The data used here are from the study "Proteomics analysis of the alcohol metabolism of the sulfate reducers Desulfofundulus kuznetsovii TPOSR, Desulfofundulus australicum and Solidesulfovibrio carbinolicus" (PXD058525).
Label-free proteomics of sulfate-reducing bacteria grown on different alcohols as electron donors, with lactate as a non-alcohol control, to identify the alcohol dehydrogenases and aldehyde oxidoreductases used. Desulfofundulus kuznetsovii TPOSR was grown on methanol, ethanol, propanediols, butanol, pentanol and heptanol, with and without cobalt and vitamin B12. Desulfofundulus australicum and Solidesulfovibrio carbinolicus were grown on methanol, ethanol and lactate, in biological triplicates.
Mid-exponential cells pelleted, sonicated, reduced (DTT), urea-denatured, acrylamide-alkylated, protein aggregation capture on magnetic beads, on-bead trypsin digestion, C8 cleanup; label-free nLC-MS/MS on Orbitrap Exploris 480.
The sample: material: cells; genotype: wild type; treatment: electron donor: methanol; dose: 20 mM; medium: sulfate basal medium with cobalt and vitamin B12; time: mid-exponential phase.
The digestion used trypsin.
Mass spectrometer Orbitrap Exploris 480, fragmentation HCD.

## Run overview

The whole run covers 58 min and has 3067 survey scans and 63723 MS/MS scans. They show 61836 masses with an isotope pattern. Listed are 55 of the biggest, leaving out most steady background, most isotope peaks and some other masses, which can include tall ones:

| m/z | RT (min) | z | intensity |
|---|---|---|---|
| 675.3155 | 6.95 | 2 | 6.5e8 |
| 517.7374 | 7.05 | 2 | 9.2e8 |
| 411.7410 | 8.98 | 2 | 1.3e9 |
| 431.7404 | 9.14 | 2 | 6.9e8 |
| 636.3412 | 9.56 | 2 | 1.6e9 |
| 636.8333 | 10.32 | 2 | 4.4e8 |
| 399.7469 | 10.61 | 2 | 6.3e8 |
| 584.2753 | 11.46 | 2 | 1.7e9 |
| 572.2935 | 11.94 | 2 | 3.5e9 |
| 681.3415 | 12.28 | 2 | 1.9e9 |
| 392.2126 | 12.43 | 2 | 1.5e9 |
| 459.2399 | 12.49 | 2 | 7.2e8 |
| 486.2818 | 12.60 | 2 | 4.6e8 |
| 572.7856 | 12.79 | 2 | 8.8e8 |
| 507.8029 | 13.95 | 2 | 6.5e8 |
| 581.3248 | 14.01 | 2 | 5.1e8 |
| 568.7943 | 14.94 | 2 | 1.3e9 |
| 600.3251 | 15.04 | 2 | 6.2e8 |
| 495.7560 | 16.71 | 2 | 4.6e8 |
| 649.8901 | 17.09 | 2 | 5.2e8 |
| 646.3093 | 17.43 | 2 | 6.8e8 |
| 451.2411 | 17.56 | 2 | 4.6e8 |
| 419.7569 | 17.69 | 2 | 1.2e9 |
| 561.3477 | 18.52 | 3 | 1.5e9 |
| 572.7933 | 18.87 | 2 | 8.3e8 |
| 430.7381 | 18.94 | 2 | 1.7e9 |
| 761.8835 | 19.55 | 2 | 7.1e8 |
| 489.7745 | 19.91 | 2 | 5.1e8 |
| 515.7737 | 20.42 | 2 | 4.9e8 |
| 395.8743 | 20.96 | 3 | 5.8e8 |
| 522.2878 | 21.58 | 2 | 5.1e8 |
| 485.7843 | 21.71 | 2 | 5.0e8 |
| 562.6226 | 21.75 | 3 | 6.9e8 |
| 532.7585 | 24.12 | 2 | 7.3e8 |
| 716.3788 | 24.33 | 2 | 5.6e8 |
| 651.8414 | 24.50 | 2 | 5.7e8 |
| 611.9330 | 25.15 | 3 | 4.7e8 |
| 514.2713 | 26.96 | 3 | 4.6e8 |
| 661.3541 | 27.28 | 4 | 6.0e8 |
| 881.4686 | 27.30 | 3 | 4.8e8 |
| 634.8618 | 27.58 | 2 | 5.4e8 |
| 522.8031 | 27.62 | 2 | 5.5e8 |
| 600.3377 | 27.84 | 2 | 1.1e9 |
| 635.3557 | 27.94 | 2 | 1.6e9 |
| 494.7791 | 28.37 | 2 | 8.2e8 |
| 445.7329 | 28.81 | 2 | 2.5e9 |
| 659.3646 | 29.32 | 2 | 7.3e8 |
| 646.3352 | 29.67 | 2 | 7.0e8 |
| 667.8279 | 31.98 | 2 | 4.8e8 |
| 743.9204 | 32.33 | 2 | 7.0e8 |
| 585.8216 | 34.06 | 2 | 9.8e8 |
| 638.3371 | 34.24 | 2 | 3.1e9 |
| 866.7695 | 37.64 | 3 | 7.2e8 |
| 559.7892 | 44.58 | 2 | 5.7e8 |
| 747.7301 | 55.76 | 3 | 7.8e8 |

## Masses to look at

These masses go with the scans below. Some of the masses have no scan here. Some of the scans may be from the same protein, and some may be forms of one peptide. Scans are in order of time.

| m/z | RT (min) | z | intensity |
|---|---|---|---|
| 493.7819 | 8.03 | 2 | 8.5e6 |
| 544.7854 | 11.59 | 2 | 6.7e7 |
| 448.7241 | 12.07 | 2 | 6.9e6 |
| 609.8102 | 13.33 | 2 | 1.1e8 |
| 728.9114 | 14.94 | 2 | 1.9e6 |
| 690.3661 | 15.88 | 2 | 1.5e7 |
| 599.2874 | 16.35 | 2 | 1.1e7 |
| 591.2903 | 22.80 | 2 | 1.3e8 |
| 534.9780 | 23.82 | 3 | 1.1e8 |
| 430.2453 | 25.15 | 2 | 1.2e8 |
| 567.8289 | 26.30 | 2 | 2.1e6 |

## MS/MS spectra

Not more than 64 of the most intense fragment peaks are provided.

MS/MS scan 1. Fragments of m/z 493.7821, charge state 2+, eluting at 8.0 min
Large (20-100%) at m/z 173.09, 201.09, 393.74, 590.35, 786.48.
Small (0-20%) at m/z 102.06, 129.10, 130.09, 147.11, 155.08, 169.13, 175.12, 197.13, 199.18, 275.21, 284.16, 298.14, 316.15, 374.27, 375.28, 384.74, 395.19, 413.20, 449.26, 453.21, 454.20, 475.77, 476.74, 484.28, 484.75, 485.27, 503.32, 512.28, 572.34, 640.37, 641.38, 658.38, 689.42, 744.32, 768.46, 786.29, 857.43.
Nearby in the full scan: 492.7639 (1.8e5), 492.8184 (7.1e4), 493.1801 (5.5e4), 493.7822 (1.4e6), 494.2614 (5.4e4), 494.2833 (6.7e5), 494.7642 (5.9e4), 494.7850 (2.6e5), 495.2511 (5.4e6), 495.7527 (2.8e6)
Likeliest peptide: AEPVSEVKK (confident)
From: Lipoprotein (C3Y92_02590, A0A4P6HIH3, Solidesulfovibrio carbinolicus)
Annotated peaks: [(393.74, "y7^2+"), (786.48, "y7"), (173.09, "a2"), (590.35, "y5"), (201.09, "b2"), (169.13, "int PV-28"), (129.10, "y1-18"), (689.42, "y6"), (197.13, "int PV"), (413.20, "int EPVS"), (512.28, "int PVSEV"), (102.06, "Imm-E"), (449.26, "y8-18^2+"), (147.11, "y1"), (384.74, "y7-18^2+"), (640.37, "int PVSEVK"), (275.21, "y2"), (374.27, "y3"), (316.15, "int VSE"), (130.09, "y1-17"), (768.46, "y7-18"), (572.34, "y5-18"), (284.16, "int PVS"), (503.32, "y4"), (485.27, "precursor-17^2+"), (298.14, "b3")]

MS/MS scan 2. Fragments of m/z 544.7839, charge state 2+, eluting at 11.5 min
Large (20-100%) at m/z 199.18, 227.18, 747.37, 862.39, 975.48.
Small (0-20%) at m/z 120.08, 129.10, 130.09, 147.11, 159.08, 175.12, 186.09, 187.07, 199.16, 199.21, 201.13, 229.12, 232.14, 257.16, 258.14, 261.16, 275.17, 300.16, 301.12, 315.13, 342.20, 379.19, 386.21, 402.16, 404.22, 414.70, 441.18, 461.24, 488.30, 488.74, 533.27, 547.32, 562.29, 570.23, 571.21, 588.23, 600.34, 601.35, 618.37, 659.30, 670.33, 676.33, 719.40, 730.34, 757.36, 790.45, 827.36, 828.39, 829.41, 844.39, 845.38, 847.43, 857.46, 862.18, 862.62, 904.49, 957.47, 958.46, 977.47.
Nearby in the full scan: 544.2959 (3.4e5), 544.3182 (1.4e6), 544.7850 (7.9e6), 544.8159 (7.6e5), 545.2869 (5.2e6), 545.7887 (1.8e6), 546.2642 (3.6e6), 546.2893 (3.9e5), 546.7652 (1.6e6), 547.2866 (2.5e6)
Likeliest peptide: ILDANTGEQK (confident)
From: Lipoprotein (C3Y92_02590, A0A4P6HIH3, Solidesulfovibrio carbinolicus)
Annotated peaks: [(862.39, "y8"), (199.18, "a2"), (975.48, "y9"), (747.37, "y7"), (227.18, "b2"), (676.33, "y6"), (461.24, "y4"), (562.29, "y5"), (342.20, "b3"), (129.10, "y1-18"), (275.17, "y2"), (229.12, "int LD"), (258.14, "y2-17"), (844.39, "y8-18"), (147.11, "y1"), (402.16, "int DANT"), (257.16, "y2-18"), (186.09, "int AN"), (659.30, "y6-17"), (958.46, "y9-17"), (957.47, "y9-18"), (130.09, "y1-17"), (187.07, "int DA"), (301.12, "int DAN"), (386.21, "y3-18"), (201.13, "int LD-28"), (404.22, "y3"), (730.34, "y7-17"), (300.16, "int LDA"), (159.08, "int TG"), (315.13, "int GEQ")]

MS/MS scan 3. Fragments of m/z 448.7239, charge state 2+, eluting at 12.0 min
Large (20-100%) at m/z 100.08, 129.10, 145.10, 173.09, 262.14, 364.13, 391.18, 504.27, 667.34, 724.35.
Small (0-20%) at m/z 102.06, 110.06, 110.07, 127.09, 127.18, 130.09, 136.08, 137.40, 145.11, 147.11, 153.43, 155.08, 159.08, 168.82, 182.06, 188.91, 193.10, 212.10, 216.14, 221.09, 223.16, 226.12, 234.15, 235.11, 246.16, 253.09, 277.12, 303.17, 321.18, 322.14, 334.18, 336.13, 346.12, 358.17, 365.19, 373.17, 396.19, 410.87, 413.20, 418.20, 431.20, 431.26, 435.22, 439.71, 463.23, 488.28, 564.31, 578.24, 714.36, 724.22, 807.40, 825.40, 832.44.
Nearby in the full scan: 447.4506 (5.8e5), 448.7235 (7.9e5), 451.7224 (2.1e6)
Likeliest peptide: ATGYIEDK (confident)
From: Lipoprotein (C3Y92_02590, A0A4P6HIH3, Solidesulfovibrio carbinolicus)
Annotated peaks: [(724.35, "y6"), (145.10, "a2"), (504.27, "y4"), (173.09, "b2"), (262.14, "y2"), (391.18, "y3"), (667.34, "y5"), (129.10, "y1-18"), (825.40, "y7"), (373.17, "y3-18"), (136.08, "Imm-Y"), (147.11, "y1"), (334.18, "int GYI"), (193.10, "int GY-28"), (221.09, "int GY"), (130.09, "y1-17"), (155.08, "b2-18"), (212.10, "b3-18"), (159.08, "int TG"), (413.20, "y7^2+"), (322.14, "int TGY"), (102.06, "Imm-E"), (807.40, "y7-18"), (358.17, "int IED"), (435.22, "int TGYI")]

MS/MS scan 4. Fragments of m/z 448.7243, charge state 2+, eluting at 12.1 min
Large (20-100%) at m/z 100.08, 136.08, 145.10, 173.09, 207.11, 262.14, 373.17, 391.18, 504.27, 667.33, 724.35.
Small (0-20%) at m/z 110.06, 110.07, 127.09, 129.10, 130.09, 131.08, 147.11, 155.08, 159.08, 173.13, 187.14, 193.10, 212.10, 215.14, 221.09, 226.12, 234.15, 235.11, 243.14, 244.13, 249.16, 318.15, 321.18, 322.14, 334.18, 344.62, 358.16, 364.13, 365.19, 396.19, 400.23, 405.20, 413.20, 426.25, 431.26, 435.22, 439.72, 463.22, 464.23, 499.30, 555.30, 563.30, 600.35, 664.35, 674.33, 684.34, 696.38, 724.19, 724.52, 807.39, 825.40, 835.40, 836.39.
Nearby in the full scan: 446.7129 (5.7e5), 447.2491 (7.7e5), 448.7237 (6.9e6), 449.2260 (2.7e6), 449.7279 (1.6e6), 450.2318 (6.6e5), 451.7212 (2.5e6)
Same precursor as scan 3 and at about the same time. Recurring here: scan 3's y1, y2, y3, y4, y5, y6, y7 and y7^2+.
Likeliest peptide: ATGYIEDK (confident)
From: Lipoprotein (C3Y92_02590, A0A4P6HIH3, Solidesulfovibrio carbinolicus)
Annotated peaks: [(724.35, "y6"), (145.10, "a2"), (136.08, "Imm-Y"), (173.09, "b2"), (504.27, "y4"), (262.14, "y2"), (391.18, "y3"), (373.17, "y3-18"), (667.33, "y5"), (825.40, "y7"), (129.10, "y1-18"), (147.11, "y1"), (334.18, "int GYI"), (212.10, "b3-18"), (155.08, "b2-18"), (221.09, "int GY"), (193.10, "int GY-28"), (322.14, "int TGY"), (358.16, "int IED"), (159.08, "int TG"), (130.09, "y1-17"), (244.13, "y2-18"), (215.14, "int IE-28"), (243.14, "int IE"), (413.20, "y7^2+"), (435.22, "int TGYI"), (439.72, "precursor-18^2+"), (131.08, "int TG-28"), (463.22, "int GYIE"), (807.39, "y7-18")]

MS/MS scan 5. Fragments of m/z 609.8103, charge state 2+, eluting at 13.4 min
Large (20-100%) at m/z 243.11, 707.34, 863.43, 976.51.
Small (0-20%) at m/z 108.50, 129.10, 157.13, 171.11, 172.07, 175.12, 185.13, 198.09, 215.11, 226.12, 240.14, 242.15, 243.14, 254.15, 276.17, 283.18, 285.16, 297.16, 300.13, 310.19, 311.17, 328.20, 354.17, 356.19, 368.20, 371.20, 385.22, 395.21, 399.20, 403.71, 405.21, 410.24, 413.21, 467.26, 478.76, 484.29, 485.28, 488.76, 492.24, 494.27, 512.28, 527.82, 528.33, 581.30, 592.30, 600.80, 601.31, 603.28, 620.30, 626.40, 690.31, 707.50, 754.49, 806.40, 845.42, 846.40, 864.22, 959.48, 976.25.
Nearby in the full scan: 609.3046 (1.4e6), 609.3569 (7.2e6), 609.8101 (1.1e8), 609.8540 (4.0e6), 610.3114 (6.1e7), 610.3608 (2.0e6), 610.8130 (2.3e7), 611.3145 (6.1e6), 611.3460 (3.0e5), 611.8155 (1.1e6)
Likeliest peptide: GGGALGVSQSETR (confident)
From: Lipoprotein (C3Y92_02590, A0A4P6HIH3, Solidesulfovibrio carbinolicus)
Annotated peaks: [(863.43, "y8"), (707.34, "y6"), (243.11, "b4"), (976.51, "y9"), (215.11, "a4"), (806.40, "y7"), (328.20, "a5"), (172.07, "b3"), (356.19, "b5"), (620.30, "y5"), (276.17, "y2"), (492.24, "y4"), (484.29, "a7"), (413.21, "b6"), (494.27, "b7-18"), (385.22, "a6"), (600.80, "precursor-18^2+"), (512.28, "b7"), (488.76, "y9^2+"), (175.12, "y1"), (846.40, "y8-17"), (845.42, "y8-18"), (405.21, "y3"), (395.21, "b6-18"), (690.31, "y6-17"), (242.15, "int GAL"), (603.28, "y5-17"), (157.13, "int AL-28"), (959.48, "y9-17"), (354.17, "y6^2+"), (403.71, "y7^2+"), (581.30, "y12^2+"), (171.11, "int LG"), (185.13, "int AL")]

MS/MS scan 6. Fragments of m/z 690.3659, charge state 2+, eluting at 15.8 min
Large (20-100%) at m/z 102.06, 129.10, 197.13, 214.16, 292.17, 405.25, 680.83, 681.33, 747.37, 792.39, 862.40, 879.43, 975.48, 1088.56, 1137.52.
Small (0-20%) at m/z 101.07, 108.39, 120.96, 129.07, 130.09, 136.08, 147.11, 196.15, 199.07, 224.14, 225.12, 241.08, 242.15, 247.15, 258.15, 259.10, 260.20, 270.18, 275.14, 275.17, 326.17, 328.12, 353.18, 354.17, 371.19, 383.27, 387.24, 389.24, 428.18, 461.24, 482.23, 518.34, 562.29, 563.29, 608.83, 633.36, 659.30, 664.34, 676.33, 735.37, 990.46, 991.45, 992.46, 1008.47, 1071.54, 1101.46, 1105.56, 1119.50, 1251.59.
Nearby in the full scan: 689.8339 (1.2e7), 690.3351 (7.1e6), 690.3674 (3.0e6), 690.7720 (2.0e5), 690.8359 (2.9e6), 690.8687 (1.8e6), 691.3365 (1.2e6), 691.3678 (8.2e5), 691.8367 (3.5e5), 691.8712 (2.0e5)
Against scan 2, the neutral mass is about 291.16 Da heavier. Recurring here: scan 2's y1, y2, y4, y5, y6, y7, y8 and y9. Shifted by that mass: scan 2's b2 to 518.34 (b4 here), b3 to 633.36 (b5 here).
Likeliest peptide: YKILDANTGEQK (confident)
From: Lipoprotein (C3Y92_02590, A0A4P6HIH3, Solidesulfovibrio carbinolicus)
Annotated peaks: [(129.10, "y1-18"), (1088.56, "y10"), (975.48, "y9"), (292.17, "b2"), (862.40, "y8"), (405.25, "b3"), (102.06, "Imm-E"), (747.37, "y7"), (147.11, "y1"), (608.83, "y11^2+"), (136.08, "Imm-Y"), (518.34, "b4"), (387.24, "b3-18"), (101.07, "Imm-Q"), (562.29, "y5"), (676.33, "y6"), (1071.54, "y10-17"), (130.09, "y1-17"), (258.15, "y2-17"), (275.17, "y2"), (275.14, "b2-17"), (461.24, "y4"), (633.36, "b5"), (1105.56, "b10"), (659.30, "y6-17")]

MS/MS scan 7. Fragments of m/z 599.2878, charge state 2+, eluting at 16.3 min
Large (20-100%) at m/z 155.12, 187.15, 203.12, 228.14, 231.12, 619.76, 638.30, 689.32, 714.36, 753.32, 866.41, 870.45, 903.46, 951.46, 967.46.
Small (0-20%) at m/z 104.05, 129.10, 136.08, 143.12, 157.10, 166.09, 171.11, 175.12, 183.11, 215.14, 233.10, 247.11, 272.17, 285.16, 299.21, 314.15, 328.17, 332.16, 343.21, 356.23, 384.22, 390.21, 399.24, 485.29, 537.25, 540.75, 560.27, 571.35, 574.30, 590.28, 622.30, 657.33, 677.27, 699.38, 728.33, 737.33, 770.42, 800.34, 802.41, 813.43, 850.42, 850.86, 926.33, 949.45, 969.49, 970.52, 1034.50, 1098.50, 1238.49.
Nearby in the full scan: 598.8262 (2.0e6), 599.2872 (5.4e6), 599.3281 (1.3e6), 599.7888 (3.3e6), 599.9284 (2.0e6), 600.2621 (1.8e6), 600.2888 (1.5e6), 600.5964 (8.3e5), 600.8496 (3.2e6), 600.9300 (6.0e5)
Likeliest peptide: VMTLDTM[Oxidation]SQR (confident)
From: Lipoprotein (C3Y92_02590, A0A4P6HIH3, Solidesulfovibrio carbinolicus)
Annotated peaks: [(967.46, "y8"), (203.12, "a2"), (753.32, "y6"), (903.46, "y8-64"), (231.12, "b2"), (866.41, "y7"), (638.30, "y5"), (689.32, "y6-64"), (802.41, "y7-64"), (332.16, "b3"), (540.75, "y9-18^2+"), (574.30, "y5-64"), (1098.50, "y9"), (175.12, "y1"), (314.15, "b3-18"), (390.21, "y3"), (590.28, "precursor-18^2+"), (104.05, "Imm-M"), (1034.50, "y9-64"), (560.27, "b5"), (537.25, "y4"), (949.45, "y8-18")]
Probably co-isolated: VGAVGVGGDNPVR, charge 2, m/z 598.83; its peaks: b2 157.10, b3 228.14, b5 384.22, y4 485.29, y6 657.33, y7 714.36, y8 813.43, y9 870.45

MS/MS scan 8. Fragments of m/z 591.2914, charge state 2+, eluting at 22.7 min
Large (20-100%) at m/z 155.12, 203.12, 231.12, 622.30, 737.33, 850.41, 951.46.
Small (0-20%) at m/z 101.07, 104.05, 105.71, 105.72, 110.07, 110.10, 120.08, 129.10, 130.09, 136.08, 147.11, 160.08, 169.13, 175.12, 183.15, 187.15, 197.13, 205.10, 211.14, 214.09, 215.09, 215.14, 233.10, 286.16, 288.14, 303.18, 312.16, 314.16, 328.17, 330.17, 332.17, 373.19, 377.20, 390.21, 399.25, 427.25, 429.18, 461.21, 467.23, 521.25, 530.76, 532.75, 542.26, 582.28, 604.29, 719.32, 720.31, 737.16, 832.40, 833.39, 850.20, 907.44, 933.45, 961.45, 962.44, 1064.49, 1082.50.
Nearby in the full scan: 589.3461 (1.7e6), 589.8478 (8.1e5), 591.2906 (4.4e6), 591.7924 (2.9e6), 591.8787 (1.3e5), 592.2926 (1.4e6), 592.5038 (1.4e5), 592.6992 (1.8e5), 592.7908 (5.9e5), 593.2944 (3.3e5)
Against scan 7, the neutral mass is about 15.99 Da lighter. Shared peaks include that scan's b2, b3, y1 and y3. Moved by the same mass: that scan's y4 to 521.25, y5 to 622.30, y6 to 737.33, y7 to 850.41, y8 to 951.46.
Likeliest peptide: VMTLDTMSQR (confident)
From: Lipoprotein (C3Y92_02590, A0A4P6HIH3, Solidesulfovibrio carbinolicus)
Annotated peaks: [(951.46, "y8"), (737.33, "y6"), (203.12, "a2"), (622.30, "y5"), (850.41, "y7"), (231.12, "b2"), (187.15, "int TL-28"), (332.17, "b3"), (1082.50, "y9"), (314.16, "b3-18"), (521.25, "y4"), (532.75, "y9-18^2+"), (390.21, "y3"), (104.05, "Imm-M"), (215.14, "int TL"), (175.12, "y1"), (233.10, "int MT"), (933.45, "y8-18"), (582.28, "precursor-18^2+"), (719.32, "y6-18"), (330.17, "int TLD"), (1064.49, "y9-18"), (205.10, "int MT-28"), (373.19, "y3-17"), (215.09, "int MT-18"), (286.16, "y2-17"), (197.13, "int TL-18"), (303.18, "y2"), (467.23, "y8-18^2+"), (833.39, "y7-17"), (604.29, "y5-18"), (461.21, "int MTLD"), (832.40, "y7-18"), (312.16, "int TLD-18"), (542.26, "b5-18"), (101.07, "Imm-Q")]

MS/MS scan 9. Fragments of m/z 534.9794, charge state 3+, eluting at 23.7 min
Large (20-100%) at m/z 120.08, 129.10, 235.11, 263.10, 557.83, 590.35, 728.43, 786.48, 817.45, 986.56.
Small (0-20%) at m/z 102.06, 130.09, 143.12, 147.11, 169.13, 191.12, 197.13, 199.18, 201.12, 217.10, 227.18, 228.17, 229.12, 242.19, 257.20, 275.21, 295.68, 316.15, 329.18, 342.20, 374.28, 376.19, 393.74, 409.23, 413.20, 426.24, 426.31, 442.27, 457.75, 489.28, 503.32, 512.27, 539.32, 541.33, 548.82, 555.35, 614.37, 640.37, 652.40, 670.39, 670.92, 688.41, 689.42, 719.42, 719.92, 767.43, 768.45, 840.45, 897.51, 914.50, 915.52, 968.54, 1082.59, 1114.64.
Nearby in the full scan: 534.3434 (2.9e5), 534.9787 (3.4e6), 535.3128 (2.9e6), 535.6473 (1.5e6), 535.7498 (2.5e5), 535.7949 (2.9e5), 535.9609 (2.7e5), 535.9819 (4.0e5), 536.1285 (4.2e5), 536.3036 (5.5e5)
Against scan 1, the neutral mass is about 616.37 Da heavier. The peaks in common include scan 1's y1, y2, y3, y4, y5, y6, y7 and y7^2+. Shifted by that mass: scan 1's b2 to 817.45 (b7 here), b3 to 914.50 (b8 here).
Likeliest peptide: FDILKAEPVSEVKK (confident)
From: Lipoprotein (C3Y92_02590, A0A4P6HIH3, Solidesulfovibrio carbinolicus)
Annotated peaks: [(120.08, "Imm-F"), (129.10, "y1-18"), (590.35, "y5"), (786.48, "y7"), (263.10, "b2"), (728.43, "y13^2+"), (986.56, "y9"), (817.45, "b7"), (235.11, "a2"), (557.83, "y10^2+"), (670.92, "y12^2+"), (614.37, "y11^2+"), (393.74, "y7^2+"), (689.42, "y6"), (147.11, "y1"), (275.21, "y2"), (376.19, "b3"), (915.52, "y8"), (374.28, "y3"), (1114.64, "y10"), (457.75, "b8^2+"), (242.19, "int LK"), (229.12, "int DI"), (169.13, "int PV-28"), (228.17, "int VK"), (130.09, "y1-17"), (688.41, "b6"), (201.12, "int DI-28"), (503.32, "y4"), (442.27, "int LKAE"), (102.06, "Imm-E"), (199.18, "int IL-28"), (329.18, "int KAE"), (295.68, "y5^2+"), (413.20, "int EPVS"), (968.54, "y9-18"), (426.24, "int KAEP"), (409.23, "b7^2+"), (316.15, "int VSE"), (512.27, "int PVSEV"), (426.31, "int ILKA"), (489.28, "b4"), (719.92, "y13-18^2+ iso1"), (227.18, "int IL"), (548.82, "y10-18^2+"), (197.13, "int PV"), (1082.59, "b10-18"), (640.37, "int PVSEVK"), (342.20, "int DIL"), (897.51, "y8-18"), (914.50, "b8"), (719.42, "y13-18^2+"), (257.20, "y2-18")]

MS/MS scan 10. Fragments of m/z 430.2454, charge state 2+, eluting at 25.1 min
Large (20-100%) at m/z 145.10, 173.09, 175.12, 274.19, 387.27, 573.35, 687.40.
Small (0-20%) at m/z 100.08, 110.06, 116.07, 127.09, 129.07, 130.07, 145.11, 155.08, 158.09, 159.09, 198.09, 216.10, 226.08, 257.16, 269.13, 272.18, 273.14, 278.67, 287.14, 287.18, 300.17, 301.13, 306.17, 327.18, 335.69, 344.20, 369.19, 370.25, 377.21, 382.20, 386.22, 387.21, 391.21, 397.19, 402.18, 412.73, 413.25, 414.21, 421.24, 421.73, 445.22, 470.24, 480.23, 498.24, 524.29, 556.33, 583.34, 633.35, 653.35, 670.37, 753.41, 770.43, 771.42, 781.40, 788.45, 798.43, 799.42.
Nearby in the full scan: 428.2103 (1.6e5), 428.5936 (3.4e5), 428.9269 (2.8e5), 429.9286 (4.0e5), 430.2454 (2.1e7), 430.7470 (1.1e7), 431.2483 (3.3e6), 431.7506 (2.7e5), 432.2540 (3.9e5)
Likeliest peptide: ATNWLVR (confident)
From: Lipoprotein (C3Y92_02590, A0A4P6HIH3, Solidesulfovibrio carbinolicus)
Annotated peaks: [(687.40, "y5"), (573.35, "y4"), (387.27, "y3"), (145.10, "a2"), (274.19, "y2"), (175.12, "y1"), (173.09, "b2"), (670.37, "y5-17"), (788.45, "y6"), (155.08, "b2-18"), (421.73, "precursor-17^2+"), (273.14, "int NW-28"), (269.13, "b3-18"), (771.42, "y6-17"), (216.10, "int TN"), (301.13, "int NW"), (159.09, "Imm-W"), (335.69, "y5-17^2+"), (287.14, "b3"), (414.21, "int NWL"), (257.16, "y2-17"), (198.09, "int TN-18"), (770.43, "y6-18"), (386.22, "y6-17^2+"), (370.25, "y3-17"), (556.33, "y4-17"), (278.67, "y4-17^2+"), (287.18, "y4^2+"), (421.24, "precursor-18^2+"), (402.18, "int TNW"), (300.17, "int WL"), (344.20, "y5^2+"), (158.09, "y1-17"), (272.18, "int WL-28")]

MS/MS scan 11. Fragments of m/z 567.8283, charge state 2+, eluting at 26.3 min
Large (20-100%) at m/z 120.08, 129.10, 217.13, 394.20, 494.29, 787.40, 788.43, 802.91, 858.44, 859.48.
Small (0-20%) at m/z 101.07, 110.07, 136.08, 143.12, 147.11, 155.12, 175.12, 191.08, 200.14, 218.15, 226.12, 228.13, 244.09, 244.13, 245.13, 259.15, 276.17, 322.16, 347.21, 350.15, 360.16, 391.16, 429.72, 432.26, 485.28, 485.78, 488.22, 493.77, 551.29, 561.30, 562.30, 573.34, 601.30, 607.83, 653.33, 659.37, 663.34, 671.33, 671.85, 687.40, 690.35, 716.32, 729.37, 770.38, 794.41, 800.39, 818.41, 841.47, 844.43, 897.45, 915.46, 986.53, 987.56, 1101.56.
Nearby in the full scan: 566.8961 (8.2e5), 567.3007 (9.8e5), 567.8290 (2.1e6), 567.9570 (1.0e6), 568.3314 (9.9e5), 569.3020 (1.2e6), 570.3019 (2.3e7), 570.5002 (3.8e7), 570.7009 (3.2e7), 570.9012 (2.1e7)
Compared with scan 10, this peptide measures about 275.17 Da heavier. Shared peaks include scan 10's y1, y4, y5 and y6. Moved by the same mass: scan 10's b3 to 562.30 (b5 here).
Likeliest peptide: FKATNWLVR (confident)
From: Lipoprotein (C3Y92_02590, A0A4P6HIH3, Solidesulfovibrio carbinolicus)
Annotated peaks: [(859.48, "y7"), (788.43, "y6"), (494.29, "y8^2+"), (120.08, "Imm-F"), (175.12, "y1"), (276.17, "b2"), (687.40, "y5"), (841.47, "y7-18"), (987.56, "y8"), (347.21, "b3"), (562.30, "b5"), (573.34, "y4"), (844.43, "b7-17"), (485.78, "y8-17^2+"), (485.28, "y8-18^2+"), (259.15, "b2-17")]
Probably co-isolated: AGPDFIDPGHHALAAGR, charge 3, m/z 567.96; its peaks: b3 226.12, b5 488.22, b6 601.30, b7 716.32, y10 986.53, y11 1101.56

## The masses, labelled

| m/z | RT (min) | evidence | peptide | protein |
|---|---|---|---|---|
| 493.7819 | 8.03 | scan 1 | AEPVSEVKK | Lipoprotein (A0A4P6HIH3) |
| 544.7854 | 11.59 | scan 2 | ILDANTGEQK | Lipoprotein (A0A4P6HIH3) |
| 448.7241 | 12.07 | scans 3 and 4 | ATGYIEDK | Lipoprotein (A0A4P6HIH3) |
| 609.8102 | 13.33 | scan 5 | GGGALGVSQSETR | Lipoprotein (A0A4P6HIH3) |
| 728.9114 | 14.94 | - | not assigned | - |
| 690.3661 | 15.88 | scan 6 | YKILDANTGEQK | Lipoprotein (A0A4P6HIH3) |
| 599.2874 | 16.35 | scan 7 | VMTLDTM[Oxidation]SQR | Lipoprotein (A0A4P6HIH3) |
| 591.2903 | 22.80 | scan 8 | VMTLDTMSQR | Lipoprotein (A0A4P6HIH3) |
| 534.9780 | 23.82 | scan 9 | FDILKAEPVSEVKK | Lipoprotein (A0A4P6HIH3) |
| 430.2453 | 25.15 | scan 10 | ATNWLVR | Lipoprotein (A0A4P6HIH3) |
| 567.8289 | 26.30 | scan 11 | FKATNWLVR | Lipoprotein (A0A4P6HIH3) |

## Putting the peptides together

- Scans 1, 2, 3, 4, 5, 6, 7, 8, 9, 10 and 11: 9 peptides of Lipoprotein (C3Y92_02590, A0A4P6HIH3, Solidesulfovibrio carbinolicus). These scans cover residues 123-145, 190-209 and 216-238 of its 251 residues.